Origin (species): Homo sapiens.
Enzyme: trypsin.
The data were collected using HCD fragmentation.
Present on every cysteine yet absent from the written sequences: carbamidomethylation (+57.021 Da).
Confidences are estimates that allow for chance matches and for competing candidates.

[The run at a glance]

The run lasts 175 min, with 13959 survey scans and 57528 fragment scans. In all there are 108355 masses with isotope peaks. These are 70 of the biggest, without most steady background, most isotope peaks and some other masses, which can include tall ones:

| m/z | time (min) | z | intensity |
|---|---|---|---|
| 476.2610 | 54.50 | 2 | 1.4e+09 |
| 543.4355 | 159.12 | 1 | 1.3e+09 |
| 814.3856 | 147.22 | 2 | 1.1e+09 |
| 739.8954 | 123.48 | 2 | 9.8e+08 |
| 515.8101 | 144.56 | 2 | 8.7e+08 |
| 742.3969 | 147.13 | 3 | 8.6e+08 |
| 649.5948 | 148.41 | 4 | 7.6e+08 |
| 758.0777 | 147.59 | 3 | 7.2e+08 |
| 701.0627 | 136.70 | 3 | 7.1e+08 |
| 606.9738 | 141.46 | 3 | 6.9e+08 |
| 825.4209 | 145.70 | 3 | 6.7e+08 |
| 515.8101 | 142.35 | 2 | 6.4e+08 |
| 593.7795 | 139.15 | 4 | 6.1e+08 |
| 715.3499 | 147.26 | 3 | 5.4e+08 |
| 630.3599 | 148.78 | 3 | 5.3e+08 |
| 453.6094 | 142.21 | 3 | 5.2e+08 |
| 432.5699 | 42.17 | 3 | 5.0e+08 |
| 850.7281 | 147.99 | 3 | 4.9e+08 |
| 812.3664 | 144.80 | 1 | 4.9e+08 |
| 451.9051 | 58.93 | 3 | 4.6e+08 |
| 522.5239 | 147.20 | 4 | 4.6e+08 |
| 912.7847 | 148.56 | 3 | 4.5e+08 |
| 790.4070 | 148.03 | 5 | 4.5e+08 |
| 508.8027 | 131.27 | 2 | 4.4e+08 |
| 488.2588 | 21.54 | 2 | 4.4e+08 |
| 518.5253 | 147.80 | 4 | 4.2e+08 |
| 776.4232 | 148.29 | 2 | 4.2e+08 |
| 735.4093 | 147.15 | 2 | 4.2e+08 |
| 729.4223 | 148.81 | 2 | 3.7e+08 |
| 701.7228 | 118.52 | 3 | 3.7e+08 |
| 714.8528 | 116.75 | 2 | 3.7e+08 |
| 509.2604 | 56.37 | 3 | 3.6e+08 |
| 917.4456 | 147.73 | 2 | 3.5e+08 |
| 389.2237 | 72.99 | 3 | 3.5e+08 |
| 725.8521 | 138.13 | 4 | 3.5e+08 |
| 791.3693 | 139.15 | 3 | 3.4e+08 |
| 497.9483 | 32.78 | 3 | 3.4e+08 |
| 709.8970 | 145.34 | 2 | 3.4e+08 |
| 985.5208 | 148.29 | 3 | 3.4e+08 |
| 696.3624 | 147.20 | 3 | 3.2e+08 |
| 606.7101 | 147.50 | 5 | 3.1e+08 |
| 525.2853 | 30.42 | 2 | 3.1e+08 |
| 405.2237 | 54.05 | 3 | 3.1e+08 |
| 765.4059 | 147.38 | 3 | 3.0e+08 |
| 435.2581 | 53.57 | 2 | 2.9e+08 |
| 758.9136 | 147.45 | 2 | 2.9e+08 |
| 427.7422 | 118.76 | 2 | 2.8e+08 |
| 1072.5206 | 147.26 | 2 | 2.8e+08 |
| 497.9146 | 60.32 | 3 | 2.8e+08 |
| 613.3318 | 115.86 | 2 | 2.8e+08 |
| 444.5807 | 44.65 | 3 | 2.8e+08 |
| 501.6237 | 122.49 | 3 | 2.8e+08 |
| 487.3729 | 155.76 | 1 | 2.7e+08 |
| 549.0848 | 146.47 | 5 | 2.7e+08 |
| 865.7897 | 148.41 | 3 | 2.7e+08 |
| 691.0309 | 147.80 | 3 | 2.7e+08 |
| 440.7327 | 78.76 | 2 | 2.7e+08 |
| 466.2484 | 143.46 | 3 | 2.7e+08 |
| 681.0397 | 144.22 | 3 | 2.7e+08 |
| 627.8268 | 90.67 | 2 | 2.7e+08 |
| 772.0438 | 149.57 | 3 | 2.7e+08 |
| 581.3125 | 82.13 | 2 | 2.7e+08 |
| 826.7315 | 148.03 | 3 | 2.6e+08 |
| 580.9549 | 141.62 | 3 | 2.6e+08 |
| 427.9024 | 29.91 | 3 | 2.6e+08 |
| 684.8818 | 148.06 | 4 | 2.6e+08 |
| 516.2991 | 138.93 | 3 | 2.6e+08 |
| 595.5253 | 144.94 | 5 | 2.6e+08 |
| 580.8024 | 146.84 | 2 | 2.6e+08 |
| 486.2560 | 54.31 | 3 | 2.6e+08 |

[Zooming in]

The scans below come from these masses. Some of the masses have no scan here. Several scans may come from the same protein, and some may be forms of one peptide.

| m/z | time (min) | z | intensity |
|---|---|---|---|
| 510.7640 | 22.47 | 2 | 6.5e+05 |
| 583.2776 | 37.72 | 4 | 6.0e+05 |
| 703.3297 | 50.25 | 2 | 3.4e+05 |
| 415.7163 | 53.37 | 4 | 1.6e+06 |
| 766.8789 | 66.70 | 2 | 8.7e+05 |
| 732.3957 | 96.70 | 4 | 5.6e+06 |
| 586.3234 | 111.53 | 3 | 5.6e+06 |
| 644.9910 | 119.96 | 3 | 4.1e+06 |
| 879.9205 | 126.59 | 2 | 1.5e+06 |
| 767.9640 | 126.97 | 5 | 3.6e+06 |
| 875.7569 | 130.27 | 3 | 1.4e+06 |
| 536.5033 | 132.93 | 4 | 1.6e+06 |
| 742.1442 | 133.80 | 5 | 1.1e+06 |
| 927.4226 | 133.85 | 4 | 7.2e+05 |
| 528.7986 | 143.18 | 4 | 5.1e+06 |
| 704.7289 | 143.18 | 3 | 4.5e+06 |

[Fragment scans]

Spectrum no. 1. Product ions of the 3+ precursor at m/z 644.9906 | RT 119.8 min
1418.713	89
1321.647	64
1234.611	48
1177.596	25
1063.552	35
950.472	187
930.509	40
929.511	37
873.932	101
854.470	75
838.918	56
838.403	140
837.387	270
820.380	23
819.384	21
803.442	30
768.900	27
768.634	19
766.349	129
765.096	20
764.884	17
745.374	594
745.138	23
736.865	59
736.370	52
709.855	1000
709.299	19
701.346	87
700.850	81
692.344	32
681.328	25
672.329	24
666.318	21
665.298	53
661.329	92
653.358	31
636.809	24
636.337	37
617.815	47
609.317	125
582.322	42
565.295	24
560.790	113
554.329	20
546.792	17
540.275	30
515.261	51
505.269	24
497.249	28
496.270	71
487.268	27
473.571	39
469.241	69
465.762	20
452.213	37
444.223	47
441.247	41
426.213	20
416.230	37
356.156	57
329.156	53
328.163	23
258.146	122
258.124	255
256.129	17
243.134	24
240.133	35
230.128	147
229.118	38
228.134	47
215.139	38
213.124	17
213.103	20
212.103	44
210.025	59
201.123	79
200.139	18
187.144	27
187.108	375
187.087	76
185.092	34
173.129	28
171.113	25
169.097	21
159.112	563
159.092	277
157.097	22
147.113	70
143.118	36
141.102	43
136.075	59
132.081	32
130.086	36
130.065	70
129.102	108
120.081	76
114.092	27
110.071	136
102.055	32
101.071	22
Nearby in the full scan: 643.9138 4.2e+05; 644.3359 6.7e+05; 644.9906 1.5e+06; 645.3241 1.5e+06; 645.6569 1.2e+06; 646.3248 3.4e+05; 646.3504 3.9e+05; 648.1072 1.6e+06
What each peak is:
y1	147.113
y4	505.269
y5	665.298
y6	766.349
y7	837.387
y8	950.472
y9	1063.552
y10	1177.596
y11	1234.611
y11++	617.815
y12	1321.647
y12++	661.329
y13	1418.713
y13++	709.855
y14++	745.374
y15++	838.403
y16++	873.932
b2	187.108
b3	258.146
b4	444.223
b5	515.261
y1-H2O	129.102
y1-NH3	130.086
y4-H2O	487.268
y7-H2O	819.384
y13-H2O++	700.850
y13-NH3++	701.346
y14-H2O++	736.370
y14-NH3++	736.865
b2-H2O	169.097
b3-H2O	240.133
b4-H2O	426.213
b5-H2O	497.249
b7-H2O	681.328
a2	159.112
a4	416.230
int. VA-CO	143.118
int. PS-CO	157.097
int. VA	171.113
int. PS	185.092
int. NL-CO	200.139
int. NL	228.134
int. AW-CO	230.128
int. APS	256.129
int. AW	258.124
int. PSGN	356.156
int. PSGNL	469.241
int. PSGNLL	582.322
immonium W	159.092
Candidates:
* SVAWAPSGNLLATCSRDK, probability 0.99
Source protein: Probable cytosolic iron-sulfur protein assembly protein CIAO1 (CIAO1, O76071)

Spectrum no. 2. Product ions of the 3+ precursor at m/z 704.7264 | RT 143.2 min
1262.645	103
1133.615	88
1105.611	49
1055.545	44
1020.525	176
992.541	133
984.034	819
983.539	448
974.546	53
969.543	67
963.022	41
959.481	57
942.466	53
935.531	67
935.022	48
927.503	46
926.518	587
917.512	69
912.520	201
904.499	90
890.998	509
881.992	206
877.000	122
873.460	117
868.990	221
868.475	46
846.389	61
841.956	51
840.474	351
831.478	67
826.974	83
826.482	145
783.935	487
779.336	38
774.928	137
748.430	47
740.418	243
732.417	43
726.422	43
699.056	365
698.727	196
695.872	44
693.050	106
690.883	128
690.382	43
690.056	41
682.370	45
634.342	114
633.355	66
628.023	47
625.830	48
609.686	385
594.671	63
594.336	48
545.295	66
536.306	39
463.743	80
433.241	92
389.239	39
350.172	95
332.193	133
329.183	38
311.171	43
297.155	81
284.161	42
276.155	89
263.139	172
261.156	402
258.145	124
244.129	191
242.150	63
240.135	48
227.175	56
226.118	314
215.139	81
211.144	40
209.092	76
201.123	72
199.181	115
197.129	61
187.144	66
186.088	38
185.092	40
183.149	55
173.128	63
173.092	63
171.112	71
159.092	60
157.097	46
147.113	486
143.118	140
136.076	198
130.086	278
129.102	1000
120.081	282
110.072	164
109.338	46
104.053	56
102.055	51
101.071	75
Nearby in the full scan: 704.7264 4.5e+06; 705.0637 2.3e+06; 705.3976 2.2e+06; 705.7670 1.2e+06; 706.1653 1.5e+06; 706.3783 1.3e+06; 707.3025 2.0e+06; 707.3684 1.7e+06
What each peak is:
y1	147.113
y2	261.156
y3	332.193
y4	433.241
y6	633.355
y9	974.546
y17+++	609.686
b2	171.112
b9++	463.743
b12++	634.342
b13++	690.883
b14++	740.418
b15++	783.935
b16++	840.474
b17++	890.998
b18++	926.518
b19++	983.539
y1-H2O	129.102
y1-NH3	130.086
y2-NH3	244.129
y16-NH3++	877.000
y18-NH3++	963.022
b12-NH3++	625.830
b13-NH3++	682.370
b15-H2O++	774.928
b16-H2O++	831.478
b17-H2O++	881.992
b18-H2O++	917.512
a2	143.118
a3	258.145
precursor-H2O+++	698.727
precursor-NH3+++	699.056
int. TA	173.092
int. SI-CO	173.128
int. AN	186.088
int. IT-CO	187.144
int. IT-H2O	197.129
int. SI	201.123
int. IT	215.139
immonium E	102.055
b19++ isotope	984.034
Candidates:
* GLDGARAERVLELVSITANK, probability 0.99
Source protein: Serine hydroxymethyltransferase, mitochondrial (SHMT2, P34897)

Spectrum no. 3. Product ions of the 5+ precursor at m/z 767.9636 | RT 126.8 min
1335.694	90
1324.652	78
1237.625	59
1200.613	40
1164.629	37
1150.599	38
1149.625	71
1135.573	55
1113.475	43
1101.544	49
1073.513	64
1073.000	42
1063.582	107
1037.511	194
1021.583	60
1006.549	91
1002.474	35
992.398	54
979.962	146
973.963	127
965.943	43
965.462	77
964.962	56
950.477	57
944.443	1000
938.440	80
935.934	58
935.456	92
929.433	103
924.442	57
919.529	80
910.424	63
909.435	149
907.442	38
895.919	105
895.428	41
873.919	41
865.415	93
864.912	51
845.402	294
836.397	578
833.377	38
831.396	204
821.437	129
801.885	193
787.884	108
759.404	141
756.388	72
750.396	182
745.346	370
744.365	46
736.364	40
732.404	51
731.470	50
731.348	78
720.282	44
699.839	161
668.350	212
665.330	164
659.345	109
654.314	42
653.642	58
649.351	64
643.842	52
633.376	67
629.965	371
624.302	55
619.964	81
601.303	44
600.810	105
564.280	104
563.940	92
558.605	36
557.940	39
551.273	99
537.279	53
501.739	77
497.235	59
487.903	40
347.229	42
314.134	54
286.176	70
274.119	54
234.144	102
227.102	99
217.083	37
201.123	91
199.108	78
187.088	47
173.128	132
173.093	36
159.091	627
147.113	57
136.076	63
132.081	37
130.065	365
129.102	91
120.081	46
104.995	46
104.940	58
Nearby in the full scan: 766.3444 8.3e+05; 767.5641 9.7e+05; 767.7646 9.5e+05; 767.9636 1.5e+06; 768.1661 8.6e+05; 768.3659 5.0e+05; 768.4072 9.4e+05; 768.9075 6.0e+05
What each peak is:
y1	147.113
y6	649.351
y7	750.396
y8	821.437
y9	950.477
y10	1037.511
y11	1150.599
y12	1237.625
y13	1324.652
y14++	744.365
y15++	787.884
y16++	831.396
y17++	895.919
y18++	944.443
y18+++	629.965
y19++	979.962
y19+++	653.642
y20++	1073.000
b7	865.415
b8	1002.474
b8++	501.739
b9	1101.544
b9++	551.273
b10	1200.613
b10++	600.810
b11++	665.330
b12++	745.346
b12+++	497.235
b13++	801.885
b14++	845.402
b14+++	563.940
b15++	938.440
b16++	973.963
y1-H2O	129.102
y13-NH3++	654.314
y18-NH3++	935.934
b14-H2O++	836.397
b15-H2O++	929.433
b16-H2O++	964.962
a2	173.093
a3	286.176
int. IS-CO	173.128
int. PE-CO	199.108
int. IS	201.123
int. ES	217.083
int. PE	227.102
int. SW	274.119
int. PES	314.134
immonium Y	136.076
immonium W	159.091
b16-H2O++ isotope	965.462
Candidates:
* AELREHEHVVECISWAPESSYSSISEATGSETKK with an M+2 precursor, probability 0.99
Source protein: Platelet-activating factor acetylhydrolase IB subunit beta (PAFAH1B1, P43034)

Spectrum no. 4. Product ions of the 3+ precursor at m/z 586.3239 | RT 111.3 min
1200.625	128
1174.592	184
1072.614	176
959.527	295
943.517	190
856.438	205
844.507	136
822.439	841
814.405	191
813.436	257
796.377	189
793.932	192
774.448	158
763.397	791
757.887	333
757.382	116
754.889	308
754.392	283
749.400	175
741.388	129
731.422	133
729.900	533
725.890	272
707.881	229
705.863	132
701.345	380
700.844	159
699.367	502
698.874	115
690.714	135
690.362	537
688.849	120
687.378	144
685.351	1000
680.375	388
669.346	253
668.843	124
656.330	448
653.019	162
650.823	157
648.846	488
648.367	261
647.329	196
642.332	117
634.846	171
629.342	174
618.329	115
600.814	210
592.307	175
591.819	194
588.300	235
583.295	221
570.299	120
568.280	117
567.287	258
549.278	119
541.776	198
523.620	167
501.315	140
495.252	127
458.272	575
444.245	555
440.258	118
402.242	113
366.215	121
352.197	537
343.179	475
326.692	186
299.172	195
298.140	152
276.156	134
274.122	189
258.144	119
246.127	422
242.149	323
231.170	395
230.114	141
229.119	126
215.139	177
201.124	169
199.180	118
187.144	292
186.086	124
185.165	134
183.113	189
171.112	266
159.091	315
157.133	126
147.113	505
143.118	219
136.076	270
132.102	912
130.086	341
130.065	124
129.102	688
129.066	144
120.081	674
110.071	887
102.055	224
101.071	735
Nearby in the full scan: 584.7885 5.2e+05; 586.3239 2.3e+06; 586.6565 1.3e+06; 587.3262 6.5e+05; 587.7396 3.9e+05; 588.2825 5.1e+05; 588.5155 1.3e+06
What each peak is:
y1	147.113
y2	276.156
y4	444.245
y6	588.300
y7	685.351
y7++	343.179
y8	814.405
y11++	591.819
y12++	648.367
y13++	729.900
y14++	793.932
y15++	822.439
b2	171.112
b3	299.172
b6	731.422
b6++	366.215
b7	844.507
b9	1072.614
y1-H2O	129.102
y1-NH3	130.086
y2-H2O	258.144
y8-H2O	796.377
y15-H2O++	813.436
b12-NH3++	648.846
a2	143.118
int. PAE	298.140
immonium Q	101.071
immonium E	102.055
immonium Y	136.076
Candidates:
* LGQYIRLVEPGSPAEK, probability 0.99
Source protein: Na(+)/H(+) exchange regulatory cofactor NHE-RF1 (NHERF1, O14745)

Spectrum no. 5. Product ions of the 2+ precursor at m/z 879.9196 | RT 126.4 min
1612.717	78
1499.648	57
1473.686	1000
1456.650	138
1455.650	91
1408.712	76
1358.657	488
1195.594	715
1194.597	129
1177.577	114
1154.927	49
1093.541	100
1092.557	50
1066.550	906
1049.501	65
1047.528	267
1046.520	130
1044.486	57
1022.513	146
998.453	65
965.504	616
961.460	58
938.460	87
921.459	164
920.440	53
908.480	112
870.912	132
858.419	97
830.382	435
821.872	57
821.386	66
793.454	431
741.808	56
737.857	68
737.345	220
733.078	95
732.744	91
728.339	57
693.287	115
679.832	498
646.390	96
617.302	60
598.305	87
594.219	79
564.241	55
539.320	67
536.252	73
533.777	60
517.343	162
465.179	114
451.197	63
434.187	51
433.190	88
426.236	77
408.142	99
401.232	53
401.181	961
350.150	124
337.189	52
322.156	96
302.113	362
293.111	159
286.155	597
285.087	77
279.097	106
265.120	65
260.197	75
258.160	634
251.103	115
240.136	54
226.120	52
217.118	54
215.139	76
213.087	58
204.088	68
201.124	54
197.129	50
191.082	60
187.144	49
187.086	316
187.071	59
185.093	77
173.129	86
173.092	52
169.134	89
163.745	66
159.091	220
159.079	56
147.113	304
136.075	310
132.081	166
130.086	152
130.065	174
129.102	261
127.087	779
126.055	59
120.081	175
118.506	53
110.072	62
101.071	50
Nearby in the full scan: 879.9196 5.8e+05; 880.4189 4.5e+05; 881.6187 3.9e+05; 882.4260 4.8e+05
What each peak is:
y1	147.113
y2	260.197
y4	517.343
y5	646.390
y6	793.454
y7	908.480
y8	965.504
y9	1066.550
y9++	533.777
y10	1195.594
y10++	598.305
y11	1358.657
y11++	679.832
y12	1473.686
y12++	737.345
y13++	830.382
b2	286.155
b3	401.181
b4	564.241
b5	693.287
b12	1499.648
b13	1612.717
y1-H2O	129.102
y1-NH3	130.086
y10-H2O	1177.577
y12-NH3	1456.650
y12-H2O++	728.339
y13-H2O++	821.386
y13-NH3++	821.872
b12-NH3++	741.808
a2	258.160
a4	536.252
precursor-H2O++	870.912
int. TL-CO	187.144
int. TL-H2O	197.129
int. TL	215.139
int. DY-CO	251.103
int. YE-CO	265.120
int. DY	279.097
int. YE	293.111
int. WD	302.113
int. DYE	408.142
int. WDY	465.179
int. WDYE	594.219
immonium F	120.081
immonium Y	136.075
immonium W	159.091
Candidates:
* VWDYETGDFERTLK, probability 0.99
Source protein: Platelet-activating factor acetylhydrolase IB subunit beta (PAFAH1B1, P43034)

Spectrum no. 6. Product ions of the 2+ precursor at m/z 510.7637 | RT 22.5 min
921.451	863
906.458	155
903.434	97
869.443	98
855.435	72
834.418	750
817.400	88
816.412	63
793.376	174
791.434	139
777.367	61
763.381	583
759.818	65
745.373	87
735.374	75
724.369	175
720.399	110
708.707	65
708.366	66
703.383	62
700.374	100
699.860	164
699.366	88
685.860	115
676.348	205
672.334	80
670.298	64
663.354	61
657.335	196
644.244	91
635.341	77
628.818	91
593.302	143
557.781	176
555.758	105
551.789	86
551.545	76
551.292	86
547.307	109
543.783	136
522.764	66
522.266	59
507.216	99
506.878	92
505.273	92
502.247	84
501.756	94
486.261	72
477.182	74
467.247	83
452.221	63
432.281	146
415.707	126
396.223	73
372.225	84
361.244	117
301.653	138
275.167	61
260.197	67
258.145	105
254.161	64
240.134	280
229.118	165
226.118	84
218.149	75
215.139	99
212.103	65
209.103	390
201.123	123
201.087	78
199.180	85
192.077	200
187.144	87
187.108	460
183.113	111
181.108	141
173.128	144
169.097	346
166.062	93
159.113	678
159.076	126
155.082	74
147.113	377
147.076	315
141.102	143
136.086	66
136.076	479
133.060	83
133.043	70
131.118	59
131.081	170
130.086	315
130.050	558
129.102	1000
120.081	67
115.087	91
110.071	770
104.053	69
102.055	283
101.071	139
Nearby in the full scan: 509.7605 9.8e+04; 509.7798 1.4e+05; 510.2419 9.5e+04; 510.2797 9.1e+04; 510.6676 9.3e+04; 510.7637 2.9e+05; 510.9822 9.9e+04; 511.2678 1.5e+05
What each peak is:
y1	147.113
y2	260.197
y3	361.244
y4	432.281
y5	547.307
y6	676.348
y7	763.381
y8	834.418
y9	921.451
b2	187.108
b3	258.145
y1-H2O	129.102
y1-NH3	130.086
y7-H2O	745.373
y8-H2O	816.412
y8-NH3	817.400
y9-H2O	903.434
y9-H2O++	452.221
b2-H2O	169.097
b3-H2O	240.134
a2	159.113
precursor-H2O++	501.756
precursor-NH3++	502.247
immonium E	102.055
Candidates:
* VSASEDATIK, probability 0.99
Source protein: Platelet-activating factor acetylhydrolase IB subunit beta (PAFAH1B1, P43034)

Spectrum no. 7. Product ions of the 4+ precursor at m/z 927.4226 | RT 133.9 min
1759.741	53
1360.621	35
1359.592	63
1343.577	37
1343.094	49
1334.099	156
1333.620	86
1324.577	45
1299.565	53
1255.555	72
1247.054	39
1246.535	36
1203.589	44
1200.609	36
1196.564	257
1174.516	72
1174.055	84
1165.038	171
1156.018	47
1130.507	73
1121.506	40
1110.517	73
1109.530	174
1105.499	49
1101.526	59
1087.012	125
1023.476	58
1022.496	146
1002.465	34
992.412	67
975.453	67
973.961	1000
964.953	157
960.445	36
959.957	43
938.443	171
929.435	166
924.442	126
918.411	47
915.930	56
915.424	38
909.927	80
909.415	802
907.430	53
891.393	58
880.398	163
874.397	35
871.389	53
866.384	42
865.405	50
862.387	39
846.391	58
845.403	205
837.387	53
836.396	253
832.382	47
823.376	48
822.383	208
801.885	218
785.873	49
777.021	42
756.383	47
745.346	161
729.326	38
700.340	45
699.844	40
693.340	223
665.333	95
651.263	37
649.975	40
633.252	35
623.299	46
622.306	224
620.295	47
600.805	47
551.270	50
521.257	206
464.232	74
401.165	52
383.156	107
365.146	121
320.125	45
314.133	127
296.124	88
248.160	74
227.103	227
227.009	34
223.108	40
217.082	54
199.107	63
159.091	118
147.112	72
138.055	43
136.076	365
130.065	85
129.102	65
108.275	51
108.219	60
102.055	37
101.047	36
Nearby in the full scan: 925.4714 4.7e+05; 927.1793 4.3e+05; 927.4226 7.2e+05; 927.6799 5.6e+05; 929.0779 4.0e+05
What each peak is:
y1	147.112
y2	248.160
y4	464.232
y5	521.257
y6	622.306
y7	693.340
y8	822.383
y9	909.415
y10	1022.496
y11	1109.530
y12	1196.564
y17++	880.398
y18++	915.930
b7	865.405
b8	1002.465
b9	1101.526
b9++	551.270
b10	1200.609
b10++	600.805
b11++	665.333
b12++	745.346
b13++	801.885
b14++	845.403
b15++	938.443
b16++	973.961
b18++	1087.012
b19++	1130.507
b20++	1174.055
b21++	1255.555
b21+++	837.387
b22+++	866.384
b30+++	1110.517
y1-H2O	129.102
y9-H2O	891.393
y17-H2O++	871.389
b14-H2O++	836.396
b15-H2O++	929.435
b16-H2O++	964.953
b19-H2O++	1121.506
b20-H2O++	1165.038
b21-NH3++	1247.054
b23-H2O++	1333.620
b23-NH3++	1334.099
int. PE-CO	199.107
int. ES	217.082
int. PE	227.103
int. PES-H2O	296.124
int. PES	314.133
int. PESS	401.165
int. PESSYS	651.263
immonium E	102.055
immonium Y	136.076
immonium W	159.091
Candidates:
* AELREHEHVVECISWAPESSYSSISEATGSETK with an M+1 precursor, probability 0.90
Source protein: Platelet-activating factor acetylhydrolase IB subunit beta (PAFAH1B1, P43034)

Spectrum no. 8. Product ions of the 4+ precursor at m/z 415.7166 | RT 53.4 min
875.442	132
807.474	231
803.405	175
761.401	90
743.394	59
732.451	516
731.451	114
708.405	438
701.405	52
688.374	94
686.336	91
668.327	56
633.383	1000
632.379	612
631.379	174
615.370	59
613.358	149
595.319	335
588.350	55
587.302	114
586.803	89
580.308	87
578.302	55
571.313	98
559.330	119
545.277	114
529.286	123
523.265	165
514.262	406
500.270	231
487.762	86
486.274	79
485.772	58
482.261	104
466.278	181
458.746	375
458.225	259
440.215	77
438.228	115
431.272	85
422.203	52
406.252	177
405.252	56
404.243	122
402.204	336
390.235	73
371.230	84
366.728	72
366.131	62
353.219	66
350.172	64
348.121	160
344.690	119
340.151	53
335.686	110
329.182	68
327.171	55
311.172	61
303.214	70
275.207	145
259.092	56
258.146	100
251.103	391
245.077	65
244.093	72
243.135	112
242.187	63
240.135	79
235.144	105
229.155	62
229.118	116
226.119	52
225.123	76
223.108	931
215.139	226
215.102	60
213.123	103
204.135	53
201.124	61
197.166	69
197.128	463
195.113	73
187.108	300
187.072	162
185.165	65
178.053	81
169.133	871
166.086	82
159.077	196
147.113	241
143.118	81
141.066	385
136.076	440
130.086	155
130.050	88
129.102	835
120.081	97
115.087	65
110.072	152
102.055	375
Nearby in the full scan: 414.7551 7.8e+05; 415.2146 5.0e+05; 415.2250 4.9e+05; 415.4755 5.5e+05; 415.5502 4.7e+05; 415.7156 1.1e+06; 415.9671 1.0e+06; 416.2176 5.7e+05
What each peak is:
y1	147.113
y2	275.207
y3	390.235
y6	761.401
y7	875.442
y7++	438.228
y8++	487.762
y9++	545.277
b2	258.146
b3	329.182
b4	458.225
b5	571.313
b6	686.336
y1-H2O	129.102
y1-NH3	130.086
y3-NH3++	187.108
y6-H2O	743.394
b2-H2O	240.135
b3-H2O	311.172
b4-H2O	440.215
b6-H2O	668.327
immonium E	102.055
Candidates:
* KEAELDVNEELDKK, probability 0.90
Source protein: Platelet-activating factor acetylhydrolase IB subunit beta (PAFAH1B1, P43034)

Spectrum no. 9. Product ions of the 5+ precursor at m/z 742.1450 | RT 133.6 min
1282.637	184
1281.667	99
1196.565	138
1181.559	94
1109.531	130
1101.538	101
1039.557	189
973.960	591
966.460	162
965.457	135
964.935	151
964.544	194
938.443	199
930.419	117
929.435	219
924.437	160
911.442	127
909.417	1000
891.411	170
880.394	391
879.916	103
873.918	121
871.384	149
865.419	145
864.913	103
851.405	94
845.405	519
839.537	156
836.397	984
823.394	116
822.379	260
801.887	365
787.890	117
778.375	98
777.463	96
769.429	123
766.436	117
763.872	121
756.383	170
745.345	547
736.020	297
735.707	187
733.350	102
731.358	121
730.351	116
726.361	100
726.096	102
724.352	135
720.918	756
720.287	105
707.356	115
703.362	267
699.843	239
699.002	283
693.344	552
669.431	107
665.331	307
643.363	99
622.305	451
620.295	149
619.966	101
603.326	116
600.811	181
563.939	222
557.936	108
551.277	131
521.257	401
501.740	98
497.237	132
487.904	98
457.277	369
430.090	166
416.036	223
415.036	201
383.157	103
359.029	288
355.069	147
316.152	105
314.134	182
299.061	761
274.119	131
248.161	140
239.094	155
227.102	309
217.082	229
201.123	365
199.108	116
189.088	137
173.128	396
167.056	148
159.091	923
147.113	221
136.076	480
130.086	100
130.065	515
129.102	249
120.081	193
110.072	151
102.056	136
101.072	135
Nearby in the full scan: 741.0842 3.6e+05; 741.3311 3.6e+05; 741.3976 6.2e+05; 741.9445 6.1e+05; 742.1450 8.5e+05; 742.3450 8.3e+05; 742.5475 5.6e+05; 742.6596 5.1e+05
What each peak is:
y1	147.113
y2	248.161
y5	521.257
y6	622.305
y7	693.344
y8	822.379
y9	909.417
y11	1109.531
y12	1196.565
y17++	880.394
b7	865.419
b8++	501.740
b9	1101.538
b9++	551.277
b10++	600.811
b11++	665.331
b12++	745.345
b12+++	497.237
b13++	801.887
b14++	845.405
b14+++	563.939
b15++	938.443
b16++	973.960
y1-H2O	129.102
y1-NH3	130.086
y9-H2O	891.411
y17-H2O++	871.384
b14-H2O++	836.397
b15-H2O++	929.435
b16-NH3++	965.457
int. IS-CO	173.128
int. ES-CO	189.088
int. PE-CO	199.108
int. IS	201.123
int. ES	217.082
int. PE	227.102
int. SW	274.119
int. PES	314.134
immonium E	102.056
immonium H	110.072
immonium Y	136.076
immonium W	159.091
Candidates:
* AELREHEHVVECISWAPESSYSSISEATGSETK with an M+1 precursor, probability 0.99
Source protein: Platelet-activating factor acetylhydrolase IB subunit beta (PAFAH1B1, P43034)

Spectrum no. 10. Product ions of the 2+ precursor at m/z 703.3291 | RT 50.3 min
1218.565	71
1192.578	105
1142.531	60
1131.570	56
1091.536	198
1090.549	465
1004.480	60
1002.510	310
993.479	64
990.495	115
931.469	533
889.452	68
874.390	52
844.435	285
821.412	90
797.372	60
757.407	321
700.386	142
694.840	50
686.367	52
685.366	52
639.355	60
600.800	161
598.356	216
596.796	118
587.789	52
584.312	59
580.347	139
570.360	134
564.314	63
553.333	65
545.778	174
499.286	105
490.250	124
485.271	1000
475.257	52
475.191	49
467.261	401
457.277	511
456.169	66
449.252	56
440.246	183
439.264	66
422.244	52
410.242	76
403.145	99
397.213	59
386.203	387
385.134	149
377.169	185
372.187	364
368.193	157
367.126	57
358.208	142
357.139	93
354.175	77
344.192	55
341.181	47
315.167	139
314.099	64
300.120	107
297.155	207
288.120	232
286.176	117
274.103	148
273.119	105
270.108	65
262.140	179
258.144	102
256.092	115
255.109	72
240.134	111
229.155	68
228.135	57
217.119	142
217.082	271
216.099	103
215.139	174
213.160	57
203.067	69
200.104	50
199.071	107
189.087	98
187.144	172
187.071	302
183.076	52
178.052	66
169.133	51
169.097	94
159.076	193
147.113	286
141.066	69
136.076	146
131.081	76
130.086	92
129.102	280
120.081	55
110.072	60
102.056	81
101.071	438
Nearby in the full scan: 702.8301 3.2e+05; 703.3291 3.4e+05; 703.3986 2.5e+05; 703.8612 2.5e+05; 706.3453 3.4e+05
What each peak is: nothing assigned
Candidates: unknown

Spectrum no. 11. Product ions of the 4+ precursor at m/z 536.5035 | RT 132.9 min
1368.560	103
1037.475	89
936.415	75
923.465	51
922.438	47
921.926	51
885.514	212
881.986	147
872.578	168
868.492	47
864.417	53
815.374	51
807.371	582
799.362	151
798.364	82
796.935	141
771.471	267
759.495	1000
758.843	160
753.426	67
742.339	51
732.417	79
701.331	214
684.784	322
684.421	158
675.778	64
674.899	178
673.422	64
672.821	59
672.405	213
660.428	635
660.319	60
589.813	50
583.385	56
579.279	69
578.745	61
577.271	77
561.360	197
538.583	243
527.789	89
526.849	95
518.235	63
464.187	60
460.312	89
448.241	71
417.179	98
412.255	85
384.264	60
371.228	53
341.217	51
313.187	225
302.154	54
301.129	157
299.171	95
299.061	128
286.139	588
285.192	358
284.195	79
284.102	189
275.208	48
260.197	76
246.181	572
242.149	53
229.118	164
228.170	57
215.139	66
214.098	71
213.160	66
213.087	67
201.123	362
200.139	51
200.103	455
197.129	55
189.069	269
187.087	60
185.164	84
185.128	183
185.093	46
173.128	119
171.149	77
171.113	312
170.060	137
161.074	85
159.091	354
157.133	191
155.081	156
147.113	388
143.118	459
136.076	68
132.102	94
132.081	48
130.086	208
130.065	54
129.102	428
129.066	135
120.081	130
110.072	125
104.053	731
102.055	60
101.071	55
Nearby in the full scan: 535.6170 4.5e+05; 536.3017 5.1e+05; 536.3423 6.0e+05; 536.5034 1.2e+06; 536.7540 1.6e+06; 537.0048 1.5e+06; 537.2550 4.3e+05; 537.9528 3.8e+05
What each peak is:
y1	147.113
y2	246.181
y4	448.241
y5	579.279
y8	936.415
y9	1037.475
y14++	758.843
y15++	807.371
y15+++	538.583
b2	189.069
b3	302.154
b4	417.179
b7	742.339
b8	799.362
b13++	672.821
b14++	701.331
y1-H2O	129.102
y1-NH3	130.086
y2-H2O	228.170
y15-H2O++	798.364
a2	161.074
int. GLD	286.139
int. PDGGH	464.187
int. PDGGHL	577.271
immonium M	104.053
immonium H	110.072
immonium Y	136.076
Candidates:
* MGLDLPDGGHLTHGYMSDVK, probability 0.99
Source protein: Serine hydroxymethyltransferase, mitochondrial (SHMT2, P34897)

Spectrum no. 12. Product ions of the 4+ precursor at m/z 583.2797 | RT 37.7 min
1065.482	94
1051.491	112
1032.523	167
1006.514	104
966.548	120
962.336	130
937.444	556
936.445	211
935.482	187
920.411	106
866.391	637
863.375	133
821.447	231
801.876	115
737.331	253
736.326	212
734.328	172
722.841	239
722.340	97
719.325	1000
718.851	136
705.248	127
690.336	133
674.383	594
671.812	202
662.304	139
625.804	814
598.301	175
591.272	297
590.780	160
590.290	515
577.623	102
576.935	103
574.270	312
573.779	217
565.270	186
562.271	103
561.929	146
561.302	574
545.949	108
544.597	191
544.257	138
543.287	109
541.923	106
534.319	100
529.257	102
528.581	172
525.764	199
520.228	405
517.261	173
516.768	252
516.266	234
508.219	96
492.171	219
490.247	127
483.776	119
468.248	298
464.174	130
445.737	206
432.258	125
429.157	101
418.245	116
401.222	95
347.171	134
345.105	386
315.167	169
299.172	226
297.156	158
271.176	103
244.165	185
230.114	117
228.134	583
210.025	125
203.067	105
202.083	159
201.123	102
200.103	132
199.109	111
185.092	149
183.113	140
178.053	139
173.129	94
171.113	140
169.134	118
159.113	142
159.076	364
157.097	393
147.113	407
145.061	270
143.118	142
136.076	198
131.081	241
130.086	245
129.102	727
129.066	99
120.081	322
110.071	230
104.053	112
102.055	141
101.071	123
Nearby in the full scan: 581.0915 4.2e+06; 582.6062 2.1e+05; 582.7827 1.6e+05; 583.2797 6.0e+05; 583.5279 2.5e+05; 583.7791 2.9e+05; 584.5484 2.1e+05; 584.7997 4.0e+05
What each peak is: nothing assigned
Candidates: no confident match

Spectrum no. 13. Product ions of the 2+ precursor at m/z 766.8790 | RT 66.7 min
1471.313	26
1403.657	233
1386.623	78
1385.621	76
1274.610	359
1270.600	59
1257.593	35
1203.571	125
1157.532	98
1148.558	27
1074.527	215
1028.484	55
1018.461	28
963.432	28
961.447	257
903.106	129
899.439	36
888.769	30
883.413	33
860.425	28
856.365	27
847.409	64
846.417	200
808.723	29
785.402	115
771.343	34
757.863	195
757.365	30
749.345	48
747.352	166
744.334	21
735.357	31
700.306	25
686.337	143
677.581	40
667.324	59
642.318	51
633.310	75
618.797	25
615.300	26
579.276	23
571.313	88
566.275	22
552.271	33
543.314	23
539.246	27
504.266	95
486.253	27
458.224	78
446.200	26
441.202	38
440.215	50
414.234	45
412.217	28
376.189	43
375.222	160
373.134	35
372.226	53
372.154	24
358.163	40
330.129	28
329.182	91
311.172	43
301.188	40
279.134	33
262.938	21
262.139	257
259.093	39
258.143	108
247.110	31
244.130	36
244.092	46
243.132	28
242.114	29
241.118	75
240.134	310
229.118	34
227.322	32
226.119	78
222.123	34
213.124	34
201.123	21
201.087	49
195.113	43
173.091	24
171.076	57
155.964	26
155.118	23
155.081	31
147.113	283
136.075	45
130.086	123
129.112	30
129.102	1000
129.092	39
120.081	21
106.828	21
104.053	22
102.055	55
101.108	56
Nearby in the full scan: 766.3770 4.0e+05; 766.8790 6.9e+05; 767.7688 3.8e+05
What each peak is:
y1	147.113
y2	262.139
y3	375.222
y4	504.266
y5	633.310
y6	747.352
y7	846.417
y8	961.447
y9	1074.527
y10	1203.571
y11	1274.610
y12	1403.657
b2	258.143
b3	329.182
b4	458.224
b5	571.313
b6	686.337
b7	785.402
b8	899.439
b9	1028.484
b10	1157.532
b10++	579.276
b11	1270.600
b12	1385.621
y1-H2O	129.102
y1-NH3	130.086
y2-H2O	244.130
y4-H2O	486.253
y5-H2O	615.300
y11-NH3	1257.593
y12-NH3	1386.623
b2-H2O	240.134
b2-NH3	241.118
b3-H2O	311.172
b4-H2O	440.215
b4-NH3	441.202
a1	101.108
a3	301.188
a5	543.314
precursor-H2O++	757.365
precursor-NH3++	757.863
int. EA-CO	173.091
int. EA	201.087
int. LD-CO	201.123
int. LD	229.118
int. EL	243.132
int. NE	244.092
int. EE	259.093
int. EAE	330.129
int. ELD	358.163
int. NEE	373.134
immonium E	102.055
Candidates:
* KEAELDVNEELDK with an M+1 precursor, probability 0.99
Source protein: Platelet-activating factor acetylhydrolase IB subunit beta (PAFAH1B1, P43034)

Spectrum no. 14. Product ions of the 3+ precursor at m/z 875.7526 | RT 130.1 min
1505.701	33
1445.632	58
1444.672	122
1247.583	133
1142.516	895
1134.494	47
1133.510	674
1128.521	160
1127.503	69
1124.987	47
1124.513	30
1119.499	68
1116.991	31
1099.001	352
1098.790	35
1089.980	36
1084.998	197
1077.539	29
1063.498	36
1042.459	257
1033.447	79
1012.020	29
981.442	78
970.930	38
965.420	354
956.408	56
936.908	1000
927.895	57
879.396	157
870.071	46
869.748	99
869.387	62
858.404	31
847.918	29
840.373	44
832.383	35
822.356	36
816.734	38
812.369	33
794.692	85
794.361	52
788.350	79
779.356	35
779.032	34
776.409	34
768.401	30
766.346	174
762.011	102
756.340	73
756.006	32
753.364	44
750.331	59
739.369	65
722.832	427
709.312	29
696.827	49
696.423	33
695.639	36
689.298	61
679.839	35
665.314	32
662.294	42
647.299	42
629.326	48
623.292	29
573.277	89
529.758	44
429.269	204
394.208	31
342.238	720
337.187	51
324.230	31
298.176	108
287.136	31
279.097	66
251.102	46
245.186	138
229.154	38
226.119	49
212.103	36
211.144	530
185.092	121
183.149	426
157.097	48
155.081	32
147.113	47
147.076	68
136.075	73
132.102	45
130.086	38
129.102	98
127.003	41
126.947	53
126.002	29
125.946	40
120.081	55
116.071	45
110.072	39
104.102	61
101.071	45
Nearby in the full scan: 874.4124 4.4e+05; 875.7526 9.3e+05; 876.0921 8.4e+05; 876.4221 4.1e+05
What each peak is:
y1	132.102
y2	245.186
y3	342.238
y4	429.269
y7	696.423
b10++	529.758
b11++	573.277
b13++	665.314
b14	1444.672
b14++	722.832
b15++	766.346
b17++	879.396
b18++	936.908
b19++	965.420
b21++	1042.459
b22++	1099.001
b23++	1142.516
b25++	1247.583
y3-H2O	324.230
b7-H2O	739.369
b11-NH3	1128.521
b18-H2O++	927.895
b19-H2O++	956.408
b21-H2O++	1033.447
b23-H2O++	1133.510
precursor-H2O+++	869.748
precursor-NH3+++	870.071
int. GP	155.081
int. SP-CO	157.097
int. PL-CO	183.149
int. SP	185.092
int. PL	211.144
int. GPG	212.103
int. LSP	298.176
immonium Q	101.071
Candidates:
* GQRRAGMATESPSDSPEDGPGLSPLL, probability 0.99
Source protein: Mitochondrial tRNA-specific 2-thiouridylase 1 (TRMU, O75648)

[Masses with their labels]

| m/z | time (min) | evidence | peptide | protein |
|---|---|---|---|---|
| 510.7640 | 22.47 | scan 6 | VSASEDATIK | PAFAH1B1 |
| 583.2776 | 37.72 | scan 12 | unlabelled | - |
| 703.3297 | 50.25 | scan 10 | unlabelled | - |
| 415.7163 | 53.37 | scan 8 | KEAELDVNEELDKK | PAFAH1B1 |
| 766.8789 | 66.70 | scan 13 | KEAELDVNEELDK with an M+1 precursor | PAFAH1B1 |
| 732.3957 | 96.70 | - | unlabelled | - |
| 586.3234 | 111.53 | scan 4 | LGQYIRLVEPGSPAEK | NHERF1 |
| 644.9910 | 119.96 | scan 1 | SVAWAPSGNLLATCSRDK | CIAO1 |
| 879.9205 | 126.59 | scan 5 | VWDYETGDFERTLK | PAFAH1B1 |
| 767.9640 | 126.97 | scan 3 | AELREHEHVVECISWAPESSYSSISEATGSETKK with an M+2 precursor | PAFAH1B1 |
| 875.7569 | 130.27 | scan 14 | GQRRAGMATESPSDSPEDGPGLSPLL | TRMU |
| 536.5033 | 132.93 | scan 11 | MGLDLPDGGHLTHGYMSDVK | SHMT2 |
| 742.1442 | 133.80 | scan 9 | AELREHEHVVECISWAPESSYSSISEATGSETK with an M+1 precursor | PAFAH1B1 |
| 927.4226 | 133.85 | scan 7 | AELREHEHVVECISWAPESSYSSISEATGSETK with an M+1 precursor | PAFAH1B1 |
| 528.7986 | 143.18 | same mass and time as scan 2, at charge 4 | GLDGARAERVLELVSITANK | SHMT2 |
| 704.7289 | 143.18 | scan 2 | GLDGARAERVLELVSITANK | SHMT2 |

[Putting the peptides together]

- Scans 2 and 11: 2 peptides of Serine hydroxymethyltransferase, mitochondrial (SHMT2, P34897). These scans cover residues 162-181 and 390-409 of its 504 residues.
- Scans 3, 5, 6, 7, 8, 9 and 13: 6 peptides of Platelet-activating factor acetylhydrolase IB subunit beta (PAFAH1B1, P43034). These scans cover residues 33-46, 124-147 and 270-303 of its 410 residues.